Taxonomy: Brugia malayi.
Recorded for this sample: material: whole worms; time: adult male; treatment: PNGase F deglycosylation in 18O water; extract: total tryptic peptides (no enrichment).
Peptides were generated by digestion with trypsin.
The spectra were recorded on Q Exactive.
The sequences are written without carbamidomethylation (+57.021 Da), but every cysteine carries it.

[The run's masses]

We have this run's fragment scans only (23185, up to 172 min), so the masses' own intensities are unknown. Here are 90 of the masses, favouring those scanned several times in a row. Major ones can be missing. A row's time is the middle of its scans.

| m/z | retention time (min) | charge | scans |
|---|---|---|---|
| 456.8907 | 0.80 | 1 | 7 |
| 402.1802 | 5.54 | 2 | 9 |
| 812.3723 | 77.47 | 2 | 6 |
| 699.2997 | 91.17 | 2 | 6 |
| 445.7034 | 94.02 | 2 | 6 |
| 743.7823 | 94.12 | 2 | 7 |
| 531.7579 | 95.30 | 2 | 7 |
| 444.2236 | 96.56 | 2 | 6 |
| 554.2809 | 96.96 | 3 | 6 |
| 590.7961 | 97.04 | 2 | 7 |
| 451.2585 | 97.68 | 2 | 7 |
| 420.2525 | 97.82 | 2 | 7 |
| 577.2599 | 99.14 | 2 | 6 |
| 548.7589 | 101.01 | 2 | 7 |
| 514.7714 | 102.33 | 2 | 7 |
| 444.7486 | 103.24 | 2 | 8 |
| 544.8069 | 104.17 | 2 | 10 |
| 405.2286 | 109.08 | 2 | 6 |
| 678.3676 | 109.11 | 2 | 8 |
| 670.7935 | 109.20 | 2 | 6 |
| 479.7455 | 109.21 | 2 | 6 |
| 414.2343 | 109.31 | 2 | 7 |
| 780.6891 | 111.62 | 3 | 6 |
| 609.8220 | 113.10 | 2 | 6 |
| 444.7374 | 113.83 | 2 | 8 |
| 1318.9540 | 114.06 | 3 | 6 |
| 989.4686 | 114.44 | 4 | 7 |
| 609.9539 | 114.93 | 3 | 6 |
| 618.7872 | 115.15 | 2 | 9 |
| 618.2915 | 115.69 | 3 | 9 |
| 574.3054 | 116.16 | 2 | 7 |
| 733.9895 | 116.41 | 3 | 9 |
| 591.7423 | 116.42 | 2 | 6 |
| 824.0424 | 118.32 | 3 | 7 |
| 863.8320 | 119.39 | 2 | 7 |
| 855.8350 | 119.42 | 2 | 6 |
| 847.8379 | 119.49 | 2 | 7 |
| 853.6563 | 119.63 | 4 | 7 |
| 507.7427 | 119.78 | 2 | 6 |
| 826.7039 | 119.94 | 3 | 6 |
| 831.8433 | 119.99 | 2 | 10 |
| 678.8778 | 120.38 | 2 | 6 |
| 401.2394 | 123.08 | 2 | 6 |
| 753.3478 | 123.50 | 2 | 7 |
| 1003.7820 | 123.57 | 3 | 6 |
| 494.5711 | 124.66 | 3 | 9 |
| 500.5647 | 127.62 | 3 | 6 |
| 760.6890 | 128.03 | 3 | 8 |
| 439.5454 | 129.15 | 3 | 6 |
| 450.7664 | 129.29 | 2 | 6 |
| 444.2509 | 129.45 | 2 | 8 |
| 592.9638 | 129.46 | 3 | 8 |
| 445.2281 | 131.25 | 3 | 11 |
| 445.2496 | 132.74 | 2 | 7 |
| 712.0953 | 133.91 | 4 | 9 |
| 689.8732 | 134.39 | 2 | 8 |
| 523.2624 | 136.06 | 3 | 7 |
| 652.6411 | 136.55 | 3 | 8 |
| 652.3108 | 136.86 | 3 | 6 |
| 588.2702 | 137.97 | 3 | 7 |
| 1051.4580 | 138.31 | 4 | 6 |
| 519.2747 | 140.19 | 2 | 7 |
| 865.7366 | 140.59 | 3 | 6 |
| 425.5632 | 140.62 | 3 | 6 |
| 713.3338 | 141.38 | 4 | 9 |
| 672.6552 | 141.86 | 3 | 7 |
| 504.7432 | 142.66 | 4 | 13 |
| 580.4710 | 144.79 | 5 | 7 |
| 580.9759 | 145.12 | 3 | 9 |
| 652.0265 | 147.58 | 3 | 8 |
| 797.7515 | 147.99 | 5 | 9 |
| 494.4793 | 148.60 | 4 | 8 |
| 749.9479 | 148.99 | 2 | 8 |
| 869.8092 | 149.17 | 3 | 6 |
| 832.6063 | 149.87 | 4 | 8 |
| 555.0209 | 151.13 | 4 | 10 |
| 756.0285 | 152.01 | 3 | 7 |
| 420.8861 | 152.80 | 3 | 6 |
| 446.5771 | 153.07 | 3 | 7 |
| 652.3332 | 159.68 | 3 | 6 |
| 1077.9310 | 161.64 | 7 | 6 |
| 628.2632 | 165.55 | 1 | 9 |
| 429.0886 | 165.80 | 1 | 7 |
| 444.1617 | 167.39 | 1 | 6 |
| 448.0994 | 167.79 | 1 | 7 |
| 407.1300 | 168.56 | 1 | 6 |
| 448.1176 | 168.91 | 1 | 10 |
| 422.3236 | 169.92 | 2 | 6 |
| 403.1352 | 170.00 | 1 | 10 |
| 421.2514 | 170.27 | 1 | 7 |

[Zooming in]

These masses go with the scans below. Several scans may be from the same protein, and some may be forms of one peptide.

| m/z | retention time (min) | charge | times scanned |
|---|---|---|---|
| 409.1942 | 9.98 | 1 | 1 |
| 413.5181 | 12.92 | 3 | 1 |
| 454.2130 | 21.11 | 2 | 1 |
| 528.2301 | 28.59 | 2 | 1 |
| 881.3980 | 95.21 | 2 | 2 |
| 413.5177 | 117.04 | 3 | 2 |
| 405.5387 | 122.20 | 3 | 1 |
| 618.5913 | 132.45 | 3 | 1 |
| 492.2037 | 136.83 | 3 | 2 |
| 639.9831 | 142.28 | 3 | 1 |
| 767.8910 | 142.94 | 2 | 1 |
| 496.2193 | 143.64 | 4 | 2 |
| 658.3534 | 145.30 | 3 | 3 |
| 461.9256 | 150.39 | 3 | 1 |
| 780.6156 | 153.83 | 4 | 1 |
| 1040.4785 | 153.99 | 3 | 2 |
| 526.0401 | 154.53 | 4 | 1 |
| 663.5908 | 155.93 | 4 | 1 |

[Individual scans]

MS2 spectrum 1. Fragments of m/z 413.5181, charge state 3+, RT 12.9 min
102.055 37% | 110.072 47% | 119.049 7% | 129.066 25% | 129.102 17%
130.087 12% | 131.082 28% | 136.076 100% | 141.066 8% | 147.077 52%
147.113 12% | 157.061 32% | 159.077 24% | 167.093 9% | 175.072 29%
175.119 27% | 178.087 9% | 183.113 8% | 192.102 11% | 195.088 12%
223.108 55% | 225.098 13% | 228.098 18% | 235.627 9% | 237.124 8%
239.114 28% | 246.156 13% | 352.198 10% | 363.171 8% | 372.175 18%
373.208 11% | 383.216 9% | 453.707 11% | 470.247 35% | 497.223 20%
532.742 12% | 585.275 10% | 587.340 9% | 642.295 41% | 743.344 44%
Explained peaks: 175.12 -> y1+ +R, 246.16 -> y2+ +A, 383.22 -> y3+ +H, 470.25 -> y4+ +S, 235.63 -> y4++, 585.28 -> y5+ +D, 642.30 -> y6+ +G, 743.34 -> y7+ +T, 372.18 -> y7++, 453.71 -> y8++ +Y, 497.22 -> y9++ +S, 532.74 -> y10++ +A, 175.07 -> b2+ +SS, 363.17 -> y7-H2O++, 157.06 -> b2-H2O+, 228.10 -> b3-H2O+, 147.08 -> a2+, 131.08 -> internal SA-CO, 141.07 -> internal SA-H2O, 159.08 -> internal SA, 225.10 -> internal SH, 110.07 -> imm(H), 136.08 -> imm(Y)
Likeliest peptide: SSASYTGDSHAR
Probability: 0.99
Runners-up: none
Source protein: Reticulon-like protein (Bm6202, A0A4E9FWJ4)

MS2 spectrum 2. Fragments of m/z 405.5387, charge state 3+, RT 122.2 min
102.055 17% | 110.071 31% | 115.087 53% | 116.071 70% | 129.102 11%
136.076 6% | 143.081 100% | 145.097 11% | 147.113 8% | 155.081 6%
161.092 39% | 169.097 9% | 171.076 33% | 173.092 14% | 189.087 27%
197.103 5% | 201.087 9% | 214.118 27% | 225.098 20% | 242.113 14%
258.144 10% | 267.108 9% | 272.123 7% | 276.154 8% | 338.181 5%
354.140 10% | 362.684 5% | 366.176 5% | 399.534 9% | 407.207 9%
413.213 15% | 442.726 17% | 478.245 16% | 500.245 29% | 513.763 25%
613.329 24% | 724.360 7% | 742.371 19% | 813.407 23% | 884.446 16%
Explained peaks: 147.11 -> y1+ +K, 276.15 -> y2+ +E, 413.21 -> y3+ +H, 500.25 -> y4+ +S, 613.33 -> y5+ +I, 742.37 -> y6+ +E, 813.41 -> y7+ +A, 407.21 -> y7++, 884.45 -> y8+ +A, 442.73 -> y8++, 478.25 -> y9++ +A, 513.76 -> y10++ +A, 189.09 -> b2+ +ST, 129.10 -> y1-H2O+, 258.14 -> y2-H2O+, 724.36 -> y6-H2O+, 362.68 -> y6-H2O++, 171.08 -> b2-H2O+, 242.11 -> b3-H2O+, 161.09 -> a2+, 399.53 -> precursor-H2O+++, 115.09 -> internal AA-CO, 143.08 -> internal AA, 145.10 -> internal TA-CO, 155.08 -> internal TA-H2O, 173.09 -> internal TA, 197.10 -> internal SH-CO, 201.09 -> internal AE, 214.12 -> internal AAA, 225.10 -> internal SH, 267.11 -> internal HE, 272.12 -> internal AAE, 338.18 -> internal ISH, 354.14 -> internal SHE, 102.06 -> imm(E), 110.07 -> imm(H)
Likeliest peptide: STAAAAEISHEK
Probability: 0.99
Runners-up: none
Source protein: Reticulon-like protein (Bm6202, A0A4E9FWJ4)

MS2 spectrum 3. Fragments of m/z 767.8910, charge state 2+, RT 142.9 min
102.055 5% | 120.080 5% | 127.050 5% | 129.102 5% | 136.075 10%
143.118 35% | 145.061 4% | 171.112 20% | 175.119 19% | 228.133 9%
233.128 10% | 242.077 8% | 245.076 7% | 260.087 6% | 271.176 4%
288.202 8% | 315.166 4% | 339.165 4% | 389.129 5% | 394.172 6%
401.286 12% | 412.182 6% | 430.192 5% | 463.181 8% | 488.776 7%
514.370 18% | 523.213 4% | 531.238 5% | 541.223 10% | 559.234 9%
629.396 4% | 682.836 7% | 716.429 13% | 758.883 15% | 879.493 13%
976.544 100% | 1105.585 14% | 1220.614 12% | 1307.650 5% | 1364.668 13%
Explained peaks: 175.12 -> y1+ +R, 288.20 -> y2+ +L, 401.29 -> y3+ +L, 514.37 -> y4+ +I, 629.40 -> y5+ +D, 716.43 -> y6+ +S, 879.49 -> y7+ +Y, 976.54 -> y8+ +P, 488.78 -> y8++, 1105.59 -> y9+ +E, 1220.61 -> y10+ +D, 1307.65 -> y11+ +S, 1364.67 -> y12+ +G, 682.84 -> y12++, 171.11 -> b2+ +GL, 228.13 -> b3+ +G, 315.17 -> b4+ +S, 430.19 -> b5+ +D, 559.23 -> b6+ +E, 271.18 -> y2-NH3+, 412.18 -> b5-H2O+, 541.22 -> b6-H2O+, 143.12 -> a2+, 531.24 -> a6+, 758.88 -> precursor-H2O++, 127.05 -> internal GS-H2O, 145.06 -> internal GS, 242.08 -> internal GSD-H2O, 245.08 -> internal DE, 260.09 -> internal GSD, 389.13 -> internal GSDE, 463.18 -> internal PYSD, 102.06 -> imm(E), 136.08 -> imm(Y)
Likeliest peptide: GLGSDEPYSDILLR
Probability: 0.99
Runners-up: none
Source protein: Reticulon-like protein (Bm6202, A0A4E9FWJ4)

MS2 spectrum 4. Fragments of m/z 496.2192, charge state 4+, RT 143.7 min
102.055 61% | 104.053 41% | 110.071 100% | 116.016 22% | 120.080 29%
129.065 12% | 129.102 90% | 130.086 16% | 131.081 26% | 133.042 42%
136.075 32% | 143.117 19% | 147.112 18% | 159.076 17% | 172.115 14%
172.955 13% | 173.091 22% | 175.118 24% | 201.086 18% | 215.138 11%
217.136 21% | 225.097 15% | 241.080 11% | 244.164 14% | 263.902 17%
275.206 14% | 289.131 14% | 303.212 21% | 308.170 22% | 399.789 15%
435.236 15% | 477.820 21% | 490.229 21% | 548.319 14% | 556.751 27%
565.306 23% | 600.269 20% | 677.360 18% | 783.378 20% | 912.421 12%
Explained peaks: 147.11 -> y1+ +K, 303.21 -> y2+ +R, 565.31 -> y4+ +FD, 783.38 -> y6+ +SM, 912.42 -> y7+ +E, 556.75 -> y9++ +AE, 600.27 -> y10++ +S, 308.17 -> b3+ +AVH, 129.10 -> y1-H2O+, 130.09 -> y1-NH3+, 143.12 -> a2+, 102.06 -> imm(E), 104.05 -> imm(M), 110.07 -> imm(H), 120.08 -> imm(F)
Likeliest peptide: AVHSADDSSAEESMFDRK
Probability: 0.90
Runners-up: none
Source protein: Reticulon-like protein (Bm6202, A0A4E9FWJ4)

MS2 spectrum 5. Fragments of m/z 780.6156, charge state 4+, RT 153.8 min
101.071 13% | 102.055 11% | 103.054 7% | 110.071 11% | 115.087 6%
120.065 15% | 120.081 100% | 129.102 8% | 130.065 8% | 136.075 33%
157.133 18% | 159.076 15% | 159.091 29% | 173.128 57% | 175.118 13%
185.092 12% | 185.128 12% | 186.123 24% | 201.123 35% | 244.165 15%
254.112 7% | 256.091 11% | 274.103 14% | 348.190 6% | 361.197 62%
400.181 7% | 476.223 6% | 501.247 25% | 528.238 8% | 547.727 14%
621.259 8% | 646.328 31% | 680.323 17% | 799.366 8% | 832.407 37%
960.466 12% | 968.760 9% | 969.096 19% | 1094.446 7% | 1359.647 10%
Explained peaks: 175.12 -> y1+ +R, 361.20 -> y2+ +W, 476.22 -> y3+ +D, 646.33 -> y5+ +GL, 832.41 -> y6+ +W, 960.47 -> y7+ +Q, 1359.65 -> y11+, 680.32 -> y11++, 201.12 -> b2+ +TV, 348.19 -> b3+ +F, 799.37 -> b15++, 173.13 -> a2+, 185.09 -> internal PS, 400.18 -> internal QDVG, 528.24 -> internal PSSQQ, 101.07 -> imm(Q), 110.07 -> imm(H), 120.08 -> imm(F), 136.08 -> imm(Y), 159.09 -> imm(W)
Likeliest peptide: TVFPQSTHDANQDVGYPSSQQWGLDWR
Probability: 0.90
Runners-up: none
Source protein: Reticulon-like protein (Bm6202, A0A4E9FWJ4)

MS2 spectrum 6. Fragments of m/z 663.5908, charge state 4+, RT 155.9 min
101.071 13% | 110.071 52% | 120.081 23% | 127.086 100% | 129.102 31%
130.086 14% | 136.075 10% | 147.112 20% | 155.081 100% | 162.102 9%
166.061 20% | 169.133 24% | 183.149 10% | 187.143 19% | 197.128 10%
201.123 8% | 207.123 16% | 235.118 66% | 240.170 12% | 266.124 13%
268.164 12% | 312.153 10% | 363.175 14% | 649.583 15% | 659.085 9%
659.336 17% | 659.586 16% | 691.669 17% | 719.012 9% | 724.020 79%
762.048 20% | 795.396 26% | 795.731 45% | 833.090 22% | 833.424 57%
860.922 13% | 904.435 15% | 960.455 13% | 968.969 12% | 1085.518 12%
Explained peaks: 147.11 -> y1+ +K, 860.92 -> y15++, 904.44 -> y16++ +S, 691.67 -> y18+++ +HQ, 1085.52 -> y19++ +P, 724.02 -> y19+++, 795.40 -> y21+++ +TI, 833.09 -> y22+++ +L, 155.08 -> b2+ +GP, 268.16 -> b3+ +L, 129.10 -> y1-H2O+, 130.09 -> y1-NH3+, 127.09 -> a2+, 240.17 -> a3+, 659.09 -> precursor-H2O++++, 659.34 -> precursor-NH3++++, 169.13 -> internal PV-CO, 197.13 -> internal PV, 201.12 -> internal TV, 207.12 -> internal PH-CO, 235.12 -> internal PH, 266.12 -> internal HQ, 312.15 -> internal PVD, 363.18 -> internal PHQ, 101.07 -> imm(Q), 110.07 -> imm(H), 120.08 -> imm(F), 659.59 -> precursor-NH3++++ isotope, 795.73 -> y21+++ isotope, 833.42 -> y22+++ isotope
Likeliest peptide: GPLTIPHQSPVDTVQLDRDFNSSK
Probability: 0.90
Runners-up: none
Source protein: Reticulon-like protein (Bm6202, A0A4E9FWJ4)

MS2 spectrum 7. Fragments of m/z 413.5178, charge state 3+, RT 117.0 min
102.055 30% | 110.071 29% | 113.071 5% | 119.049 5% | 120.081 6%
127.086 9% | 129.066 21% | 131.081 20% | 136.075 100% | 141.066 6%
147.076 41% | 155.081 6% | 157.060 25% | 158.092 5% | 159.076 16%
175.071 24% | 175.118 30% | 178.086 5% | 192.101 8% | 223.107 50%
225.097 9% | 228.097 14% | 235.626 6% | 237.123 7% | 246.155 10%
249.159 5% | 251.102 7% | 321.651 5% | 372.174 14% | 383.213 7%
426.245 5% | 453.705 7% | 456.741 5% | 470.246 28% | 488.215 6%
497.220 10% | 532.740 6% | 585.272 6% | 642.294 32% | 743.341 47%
Same precursor as scan 1, but 104 min later. Recurring here: that scan's y4++, y5+, y6+, y7+, y7++, y8++, y9++ and y10++.
Explained peaks: 175.12 -> y1+ +R, 246.16 -> y2+ +A, 383.21 -> y3+ +H, 470.25 -> y4+ +S, 235.63 -> y4++, 585.27 -> y5+ +D, 642.29 -> y6+ +G, 321.65 -> y6++, 743.34 -> y7+ +T, 372.17 -> y7++, 453.71 -> y8++ +Y, 497.22 -> y9++ +S, 532.74 -> y10++ +A, 175.07 -> b2+ +SS, 158.09 -> y1-NH3+, 488.22 -> y9-H2O++, 157.06 -> b2-H2O+, 228.10 -> b3-H2O+, 147.08 -> a2+, 131.08 -> internal SA-CO, 141.07 -> internal SA-H2O, 159.08 -> internal SA, 223.11 -> internal SY-CO, 225.10 -> internal SH, 251.10 -> internal SY, 110.07 -> imm(H), 136.08 -> imm(Y)
Likeliest peptide: SSASYTGDSHAR
Probability: 0.99
Runners-up: none
Source protein: Reticulon-like protein (Bm6202, A0A4E9FWJ4)

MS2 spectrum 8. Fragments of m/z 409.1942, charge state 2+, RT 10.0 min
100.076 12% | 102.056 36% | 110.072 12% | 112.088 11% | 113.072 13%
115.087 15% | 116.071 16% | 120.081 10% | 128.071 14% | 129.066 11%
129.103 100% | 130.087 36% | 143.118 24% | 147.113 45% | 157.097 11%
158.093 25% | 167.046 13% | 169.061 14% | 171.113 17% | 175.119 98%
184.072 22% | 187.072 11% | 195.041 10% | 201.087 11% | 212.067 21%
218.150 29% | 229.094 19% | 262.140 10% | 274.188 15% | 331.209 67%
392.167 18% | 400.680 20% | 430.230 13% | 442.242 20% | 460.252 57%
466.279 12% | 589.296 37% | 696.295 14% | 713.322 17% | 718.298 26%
Explained peaks: 175.12 -> y1+ +R, 274.19 -> y2+ +V, 331.21 -> y3+ +G, 460.25 -> y4+ +E, 589.30 -> y5+ +E, 229.09 -> b2+ +NN, 158.09 -> y1-NH3+, 442.24 -> y4-H2O+, 212.07 -> b2-NH3+, 400.68 -> precursor-NH3++, 102.06 -> imm(E), 112.09 -> imm(R-NH3)
Likeliest peptide: NNEEGVR
Probability: 0.99
Runners-up: none
Source protein: Bm5370 (Bm5370, A0A0I9N7A8)

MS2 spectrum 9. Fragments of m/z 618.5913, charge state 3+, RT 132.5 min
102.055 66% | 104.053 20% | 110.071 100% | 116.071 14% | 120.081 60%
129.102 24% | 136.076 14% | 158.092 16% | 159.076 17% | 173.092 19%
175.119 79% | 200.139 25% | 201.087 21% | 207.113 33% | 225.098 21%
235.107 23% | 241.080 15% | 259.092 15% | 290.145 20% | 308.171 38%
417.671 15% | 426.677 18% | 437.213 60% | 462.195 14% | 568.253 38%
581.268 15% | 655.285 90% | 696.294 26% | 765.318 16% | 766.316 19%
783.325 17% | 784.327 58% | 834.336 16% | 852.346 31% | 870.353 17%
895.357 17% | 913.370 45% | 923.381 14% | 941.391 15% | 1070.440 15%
Against scan 4, this peptide measures about 128.10 Da lighter. The peaks in common include scan 4's b3+. Moved by the same mass: scan 4's y2+ to 175.12 (y1+ here), y4+ to 437.21 (y3+ here), y6+ to 655.29 (y5+ here), y7+ to 784.33 (y6+ here).
Explained peaks: 175.12 -> y1+ +R, 290.15 -> y2+ +D, 437.21 -> y3+ +F, 568.25 -> y4+ +M, 655.29 -> y5+ +S, 784.33 -> y6+ +E, 913.37 -> y7+ +E, 308.17 -> b3+ +AVH, 581.27 -> b6+ +SAD, 696.29 -> b7+ +D, 783.33 -> b8+ +S, 870.35 -> b9+ +S, 941.39 -> b10+ +A, 1070.44 -> b11+ +E, 158.09 -> y1-NH3+, 766.32 -> y6-H2O+, 895.36 -> y7-H2O+, 765.32 -> b8-H2O+, 852.35 -> b9-H2O+, 426.68 -> b9-H2O++, 923.38 -> b10-H2O+, 462.20 -> b10-H2O++, 159.08 -> internal SA, 173.09 -> internal AE-CO, 201.09 -> internal AE, 225.10 -> internal HS, 241.08 -> internal EE-H2O, 259.09 -> internal EE, 102.06 -> imm(E), 104.05 -> imm(M), 110.07 -> imm(H), 120.08 -> imm(F)
Likeliest peptide: AVHSADDSSAEESMFDR
Probability: 0.99
Runners-up: none
Source protein: Reticulon-like protein (Bm6202, A0A4E9FWJ4)

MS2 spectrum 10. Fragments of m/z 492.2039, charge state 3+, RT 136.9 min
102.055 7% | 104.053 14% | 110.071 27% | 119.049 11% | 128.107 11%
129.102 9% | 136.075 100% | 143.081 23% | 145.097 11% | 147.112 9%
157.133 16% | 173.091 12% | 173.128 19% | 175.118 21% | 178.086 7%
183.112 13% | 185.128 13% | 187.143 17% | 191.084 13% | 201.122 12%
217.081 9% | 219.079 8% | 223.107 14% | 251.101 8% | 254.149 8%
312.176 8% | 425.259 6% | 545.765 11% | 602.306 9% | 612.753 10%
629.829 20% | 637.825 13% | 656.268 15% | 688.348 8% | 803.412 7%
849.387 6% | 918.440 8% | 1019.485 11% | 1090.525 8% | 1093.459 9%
Explained peaks: 147.11 -> y1+ +K, 849.39 -> y7+, 1093.46 -> y9+ +DE, 612.75 -> y10++ +M, 656.27 -> y11++ +S, 251.10 -> b2+ +YS, 129.10 -> y1-H2O+, 223.11 -> a2+, 102.06 -> imm(E), 104.05 -> imm(M), 110.07 -> imm(H), 136.08 -> imm(Y)
Likeliest peptide: YSMDEGEMHTFK
Probability: 0.90
Runners-up: none
Source protein: Reticulon-like protein (Bm6202, A0A4E9FWJ4)

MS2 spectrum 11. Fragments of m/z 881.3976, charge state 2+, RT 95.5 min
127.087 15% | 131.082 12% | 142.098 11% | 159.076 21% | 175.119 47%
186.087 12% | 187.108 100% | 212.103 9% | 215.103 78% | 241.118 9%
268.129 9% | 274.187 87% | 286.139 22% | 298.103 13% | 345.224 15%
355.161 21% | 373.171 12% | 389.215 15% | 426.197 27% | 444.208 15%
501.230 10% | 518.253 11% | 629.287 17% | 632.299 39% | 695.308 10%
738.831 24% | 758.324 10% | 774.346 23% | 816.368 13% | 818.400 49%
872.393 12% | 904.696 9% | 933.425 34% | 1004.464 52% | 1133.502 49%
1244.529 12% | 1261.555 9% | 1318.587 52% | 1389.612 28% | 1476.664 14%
Explained peaks: 175.12 -> y1+ +R, 274.19 -> y2+ +V, 389.22 -> y3+ +D, 518.25 -> y4+ +E, 632.30 -> y5+ +N, 818.40 -> y7+ +SV, 933.43 -> y8+ +D, 1004.46 -> y9+ +A, 1133.50 -> y10+ +E, 1261.56 -> y11+ +Q, 1318.59 -> y12+ +G, 1389.61 -> y13+ +A, 695.31 -> y13++, 1476.66 -> y14+ +S, 738.83 -> y14++, 774.35 -> y15++ +A, 215.10 -> b2+ +DV, 286.14 -> b3+ +A, 373.17 -> b4+ +S, 444.21 -> b5+ +A, 501.23 -> b6+ +G, 629.29 -> b7+ +Q, 758.32 -> b8+ +E, 1244.53 -> b13+, 268.13 -> b3-H2O+, 355.16 -> b4-H2O+, 426.20 -> b5-H2O+, 187.11 -> a2+, 872.39 -> precursor-H2O++, 131.08 -> internal AS-CO, 159.08 -> internal AS, 186.09 -> internal GQ
Likeliest peptide: DVASAGQEADSVNEDVR
Probability: 0.99
Runners-up: none
Source protein: Reticulon-like protein (Bm6202, A0A4E9FWJ4)

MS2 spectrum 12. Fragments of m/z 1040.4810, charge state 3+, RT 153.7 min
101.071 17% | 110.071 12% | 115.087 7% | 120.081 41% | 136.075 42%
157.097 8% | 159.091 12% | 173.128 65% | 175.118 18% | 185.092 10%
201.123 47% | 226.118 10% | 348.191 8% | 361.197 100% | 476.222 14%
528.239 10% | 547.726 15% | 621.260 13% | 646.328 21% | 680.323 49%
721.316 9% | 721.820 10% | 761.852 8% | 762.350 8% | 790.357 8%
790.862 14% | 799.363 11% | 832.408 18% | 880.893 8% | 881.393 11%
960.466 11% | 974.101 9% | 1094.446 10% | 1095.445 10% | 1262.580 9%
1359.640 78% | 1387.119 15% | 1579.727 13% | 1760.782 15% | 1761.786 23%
Same neutral mass as scan 5, at another charge and at about the same time. Recurring here: that scan's y1+, y2+, y3+, y5+, y6+, y7+, y11+ and y11++.
Explained peaks: 175.12 -> y1+ +R, 361.20 -> y2+ +W, 476.22 -> y3+ +D, 646.33 -> y5+ +GL, 832.41 -> y6+ +W, 960.47 -> y7+ +Q, 1262.58 -> y10+ +SSQ, 1359.64 -> y11+ +P, 680.32 -> y11++, 761.85 -> y12++ +Y, 1579.73 -> y13+ +G, 201.12 -> b2+ +TV, 348.19 -> b3+ +F, 721.32 -> b13++, 799.36 -> b15++ +VG, 1760.78 -> b16+ +Y, 880.89 -> b16++, 173.13 -> a2+, 157.10 -> internal VG, 185.09 -> internal PS, 226.12 -> internal PQ, 528.24 -> internal PSSQQ, 101.07 -> imm(Q), 110.07 -> imm(H), 120.08 -> imm(F), 136.08 -> imm(Y), 159.09 -> imm(W), 721.82 -> b13++ isotope, 762.35 -> y12++ isotope, 881.39 -> b16++ isotope, 1761.79 -> b16+ isotope
Likeliest peptide: TVFPQSTHDANQDVGYPSSQQWGLDWR
Probability: 0.99
Runners-up: none
Source protein: Reticulon-like protein (Bm6202, A0A4E9FWJ4)

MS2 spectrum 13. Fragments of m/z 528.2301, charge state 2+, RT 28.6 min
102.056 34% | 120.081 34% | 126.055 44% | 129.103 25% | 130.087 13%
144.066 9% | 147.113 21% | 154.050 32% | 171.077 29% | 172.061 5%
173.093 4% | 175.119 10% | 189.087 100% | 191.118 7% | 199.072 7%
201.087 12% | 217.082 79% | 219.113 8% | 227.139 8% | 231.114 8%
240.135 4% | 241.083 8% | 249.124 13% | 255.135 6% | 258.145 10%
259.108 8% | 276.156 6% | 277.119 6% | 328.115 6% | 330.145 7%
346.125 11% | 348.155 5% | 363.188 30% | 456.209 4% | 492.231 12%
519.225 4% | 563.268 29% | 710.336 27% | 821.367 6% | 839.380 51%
Explained peaks: 147.11 -> y1+ +K, 276.16 -> y2+ +E, 363.19 -> y3+ +S, 492.23 -> y4+ +E, 563.27 -> y5+ +A, 710.34 -> y6+ +F, 839.38 -> y7+ +E, 217.08 -> b2+ +SE, 346.13 -> b3+ +E, 129.10 -> y1-H2O+, 130.09 -> y1-NH3+, 258.15 -> y2-H2O+, 821.37 -> y7-H2O+, 199.07 -> b2-H2O+, 328.12 -> b3-H2O+, 189.09 -> a2+, 519.23 -> precursor-H2O++, 173.09 -> internal AE-CO, 191.12 -> internal FA-CO, 201.09 -> internal AE, 219.11 -> internal FA, 249.12 -> internal EF-CO, 259.11 -> internal EF-H2O, 277.12 -> internal EF, 330.15 -> internal EFA-H2O, 348.16 -> internal EFA, 102.06 -> imm(E), 120.08 -> imm(F)
Likeliest peptide: SEEFAESEK
Probability: 0.99
Runners-up: none
Source protein: Reticulon-like protein (Bm6202, A0A4E9FWJ4)

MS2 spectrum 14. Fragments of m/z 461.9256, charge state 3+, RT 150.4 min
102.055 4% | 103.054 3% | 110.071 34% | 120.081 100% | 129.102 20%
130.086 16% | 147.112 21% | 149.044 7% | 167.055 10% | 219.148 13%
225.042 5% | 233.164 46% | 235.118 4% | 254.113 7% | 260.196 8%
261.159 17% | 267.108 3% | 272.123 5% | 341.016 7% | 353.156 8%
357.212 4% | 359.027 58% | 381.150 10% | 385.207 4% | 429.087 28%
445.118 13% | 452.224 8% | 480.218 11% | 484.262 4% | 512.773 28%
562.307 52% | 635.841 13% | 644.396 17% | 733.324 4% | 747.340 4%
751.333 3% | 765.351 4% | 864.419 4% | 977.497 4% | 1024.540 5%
Explained peaks: 147.11 -> y1+ +K, 260.20 -> y2+ +L, 644.40 -> y6+, 484.26 -> y9++ +GEH, 1024.54 -> y10+ +G, 512.77 -> y10++, 562.31 -> y11++ +V, 635.84 -> y12++ +F, 261.16 -> b2+ +LF, 129.10 -> y1-H2O+, 130.09 -> y1-NH3+, 233.16 -> a2+, 235.12 -> internal HP, 254.11 -> internal PSS-H2O, 267.11 -> internal EH, 272.12 -> internal PSS, 381.15 -> internal GGEH, 385.21 -> internal PSSI, 102.06 -> imm(E), 110.07 -> imm(H), 120.08 -> imm(F)
Likeliest peptide: LFVGGEHPSSILK
Probability: 0.99
Runners-up: none
Source protein: Reticulon-like protein (Bm6202, A0A4E9FWJ4)

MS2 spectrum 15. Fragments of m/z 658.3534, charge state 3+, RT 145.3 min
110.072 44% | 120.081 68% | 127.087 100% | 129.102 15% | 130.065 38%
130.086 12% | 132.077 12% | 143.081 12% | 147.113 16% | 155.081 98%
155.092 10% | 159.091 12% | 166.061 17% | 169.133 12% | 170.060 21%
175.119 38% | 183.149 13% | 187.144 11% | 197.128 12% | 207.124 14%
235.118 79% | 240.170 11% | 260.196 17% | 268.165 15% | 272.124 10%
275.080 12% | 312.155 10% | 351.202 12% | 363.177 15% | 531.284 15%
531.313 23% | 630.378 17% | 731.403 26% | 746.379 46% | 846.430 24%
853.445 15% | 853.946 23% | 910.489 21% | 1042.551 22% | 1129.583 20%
Relative to scan 6, the neutral mass is about 678.30 Da lighter. The peaks in common include that scan's b2+ and b3+. Shifted by that mass, divided by the ion's charge: scan 6's y19++ to 746.38 (y13++ here).
Explained peaks: 175.12 -> y1+ +R, 531.28 -> y4+ +QLD, 731.40 -> y6+ +TV, 846.43 -> y7+ +D, 1042.55 -> y9+ +PV, 1129.58 -> y10+ +S, 746.38 -> y13++ +PHQ, 853.45 -> y15++ +TI, 155.08 -> b2+ +GP, 268.17 -> b3+ +L, 351.20 -> b4-H2O+, 127.09 -> a2+, 240.17 -> a3+, 169.13 -> internal PV-CO, 197.13 -> internal PV, 207.12 -> internal PH-CO, 235.12 -> internal PH, 312.16 -> internal PVD, 363.18 -> internal PHQ, 110.07 -> imm(H), 853.95 -> y15++ isotope
Likeliest peptide: GPLTIPHQSPVDTVQLDR
Probability: 0.99
Runners-up: none
Source protein: Reticulon-like protein (Bm6202, A0A4E9FWJ4)

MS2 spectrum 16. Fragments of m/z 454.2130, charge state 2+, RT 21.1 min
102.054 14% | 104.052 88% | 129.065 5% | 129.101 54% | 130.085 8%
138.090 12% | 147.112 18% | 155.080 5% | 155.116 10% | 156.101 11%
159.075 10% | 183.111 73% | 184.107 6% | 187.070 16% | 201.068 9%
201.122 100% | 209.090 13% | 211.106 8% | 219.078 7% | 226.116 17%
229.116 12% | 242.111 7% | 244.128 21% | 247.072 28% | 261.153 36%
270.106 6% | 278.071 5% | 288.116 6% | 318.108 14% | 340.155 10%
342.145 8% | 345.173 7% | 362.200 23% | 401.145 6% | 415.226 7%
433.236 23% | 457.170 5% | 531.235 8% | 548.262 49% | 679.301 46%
Explained peaks: 147.11 -> y1+ +K, 261.15 -> y2+ +N, 362.20 -> y3+ +T, 433.24 -> y4+ +A, 548.26 -> y5+ +D, 679.30 -> y6+ +M, 340.16 -> y6++, 229.12 -> b2+ +EV, 129.10 -> y1-H2O+, 130.09 -> y1-NH3+, 244.13 -> y2-NH3+, 345.17 -> y3-NH3+, 415.23 -> y4-H2O+, 531.24 -> y5-NH3+, 211.11 -> b2-H2O+, 342.15 -> b3-H2O+, 457.17 -> b4-H2O+, 102.05 -> a1+, 201.12 -> a2+, 159.08 -> internal DA-CO, 187.07 -> internal DA, 219.08 -> internal MD-CO, 247.07 -> internal MD, 270.11 -> internal DAT-H2O, 288.12 -> internal DAT, 318.11 -> internal MDA, 104.05 -> imm(M)
Likeliest peptide: EVMDATNK
Probability: 0.99
Runners-up: none
Source protein: Reticulon-like protein (Bm6202, A0A4E9FWJ4)

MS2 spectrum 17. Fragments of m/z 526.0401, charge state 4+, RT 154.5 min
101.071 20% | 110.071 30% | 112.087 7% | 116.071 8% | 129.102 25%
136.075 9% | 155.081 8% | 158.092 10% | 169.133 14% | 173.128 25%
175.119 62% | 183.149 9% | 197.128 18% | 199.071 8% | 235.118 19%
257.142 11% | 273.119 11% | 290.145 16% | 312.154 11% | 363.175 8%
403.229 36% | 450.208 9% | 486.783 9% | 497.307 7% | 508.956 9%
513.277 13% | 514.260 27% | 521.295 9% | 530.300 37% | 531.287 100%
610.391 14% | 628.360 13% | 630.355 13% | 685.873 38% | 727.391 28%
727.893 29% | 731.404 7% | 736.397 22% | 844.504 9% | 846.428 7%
Against scan 15, the neutral mass is about 128.09 Da heavier. Shared peaks include scan 15's y1+, y4+, y6+ and y7+.
Explained peaks: 175.12 -> y1+ +R, 290.15 -> y2+ +D, 403.23 -> y3+ +L, 531.29 -> y4+ +Q, 630.36 -> y5+ +V, 731.40 -> y6+ +T, 846.43 -> y7+ +D, 497.31 -> b5+, 610.39 -> b6+ +I, 844.50 -> b8+ +PH, 486.78 -> b9++ +Q, 530.30 -> b10++ +S, 628.36 -> b12++ +PV, 685.87 -> b13++ +D, 736.40 -> b14++ +T, 158.09 -> y1-NH3+, 273.12 -> y2-NH3+, 513.28 -> y4-H2O+, 514.26 -> y4-NH3+, 257.14 -> y4-H2O++, 521.30 -> b10-H2O++, 727.39 -> b14-H2O++, 155.08 -> internal GP, 169.13 -> internal PV-CO, 197.13 -> internal PV, 235.12 -> internal PH, 312.15 -> internal PVD, 363.18 -> internal PHQ, 450.21 -> internal PHQS, 101.07 -> imm(Q), 110.07 -> imm(H), 112.09 -> imm(R-NH3), 727.89 -> b14-H2O++ isotope
Likeliest peptide: KGPLTIPHQSPVDTVQLDR
Probability: 0.99
Runners-up: none
Source protein: Reticulon-like protein (Bm6202, A0A4E9FWJ4)

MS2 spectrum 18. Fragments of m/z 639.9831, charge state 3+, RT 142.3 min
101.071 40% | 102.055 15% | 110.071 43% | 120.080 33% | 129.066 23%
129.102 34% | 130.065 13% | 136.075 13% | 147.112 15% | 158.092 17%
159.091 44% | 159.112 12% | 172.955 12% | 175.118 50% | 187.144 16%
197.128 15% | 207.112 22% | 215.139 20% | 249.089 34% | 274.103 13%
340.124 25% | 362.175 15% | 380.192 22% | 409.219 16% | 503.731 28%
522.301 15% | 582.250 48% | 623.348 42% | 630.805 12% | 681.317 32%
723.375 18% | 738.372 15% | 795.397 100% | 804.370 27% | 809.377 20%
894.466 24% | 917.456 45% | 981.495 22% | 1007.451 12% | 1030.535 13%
Explained peaks: 175.12 -> y1+ +R, 409.22 -> y3+ +SF, 522.30 -> y4+ +L, 623.35 -> y5+ +T, 738.37 -> y6+ +D, 795.40 -> y7+ +G, 894.47 -> y8+ +V, 981.50 -> y9+ +S, 380.19 -> b3+ +IEH, 582.25 -> b5+ +SD, 681.32 -> b6+ +V, 809.38 -> b7+ +Q, 158.09 -> y1-NH3+, 503.73 -> b9-H2O++, 215.14 -> a2+, 274.10 -> internal GDT, 340.12 -> internal HSD, 101.07 -> imm(Q), 102.06 -> imm(E), 110.07 -> imm(H), 120.08 -> imm(F)
Likeliest peptide: IEHSDVQQSVGDTLSFR
Probability: 0.99
Runners-up: none
Source protein: Reticulon-like protein (Bm6202, A0A4E9FWJ4)
Likely interfering peptide: M(ox)TLLEEELER, charge 2, m/z 639.82; its peaks: 249.09 -> b2+, 362.18 -> b3+, 804.37 -> y6+, 917.46 -> y7+, 1030.54 -> y8+

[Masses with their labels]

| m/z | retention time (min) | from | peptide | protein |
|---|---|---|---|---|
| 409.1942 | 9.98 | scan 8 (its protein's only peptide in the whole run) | NNEEGVR | Bm5370 (A0A0I9N7A8) (rests on one peptide) |
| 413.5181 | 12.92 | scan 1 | SSASYTGDSHAR | Reticulon-like protein (A0A4E9FWJ4) |
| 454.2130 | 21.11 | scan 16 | EVMDATNK | Reticulon-like protein (A0A4E9FWJ4) |
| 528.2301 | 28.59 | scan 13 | SEEFAESEK | Reticulon-like protein (A0A4E9FWJ4) |
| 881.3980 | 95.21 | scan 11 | DVASAGQEADSVNEDVR | Reticulon-like protein (A0A4E9FWJ4) |
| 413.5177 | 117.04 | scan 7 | SSASYTGDSHAR | Reticulon-like protein (A0A4E9FWJ4) |
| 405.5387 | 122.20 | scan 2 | STAAAAEISHEK | Reticulon-like protein (A0A4E9FWJ4) |
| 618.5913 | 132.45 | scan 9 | AVHSADDSSAEESMFDR | Reticulon-like protein (A0A4E9FWJ4) |
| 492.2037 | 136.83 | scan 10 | YSMDEGEMHTFK | Reticulon-like protein (A0A4E9FWJ4) |
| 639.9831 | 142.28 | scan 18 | IEHSDVQQSVGDTLSFR | Reticulon-like protein (A0A4E9FWJ4) |
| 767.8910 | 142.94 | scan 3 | GLGSDEPYSDILLR | Reticulon-like protein (A0A4E9FWJ4) |
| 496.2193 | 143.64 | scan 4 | AVHSADDSSAEESMFDRK | Reticulon-like protein (A0A4E9FWJ4) |
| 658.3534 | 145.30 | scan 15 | GPLTIPHQSPVDTVQLDR | Reticulon-like protein (A0A4E9FWJ4) |
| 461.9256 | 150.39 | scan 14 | LFVGGEHPSSILK | Reticulon-like protein (A0A4E9FWJ4) |
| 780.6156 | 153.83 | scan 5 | TVFPQSTHDANQDVGYPSSQQWGLDWR | Reticulon-like protein (A0A4E9FWJ4) |
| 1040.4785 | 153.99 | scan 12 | TVFPQSTHDANQDVGYPSSQQWGLDWR | Reticulon-like protein (A0A4E9FWJ4) |
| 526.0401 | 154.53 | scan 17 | KGPLTIPHQSPVDTVQLDR | Reticulon-like protein (A0A4E9FWJ4) |
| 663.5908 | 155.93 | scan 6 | GPLTIPHQSPVDTVQLDRDFNSSK | Reticulon-like protein (A0A4E9FWJ4) |

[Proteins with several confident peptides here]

- Scans 1, 2, 3, 4, 5, 6, 7, 9, 10, 11, 12, 13, 14, 15, 16, 17 and 18: 15 peptides of Reticulon-like protein (Bm6202, A0A4E9FWJ4). These scans cover residues 81-97, 121-143, 154-161, 215-243, 302-313, 346-372, 396-437, 473-485 and 688-699 of its 701 residues.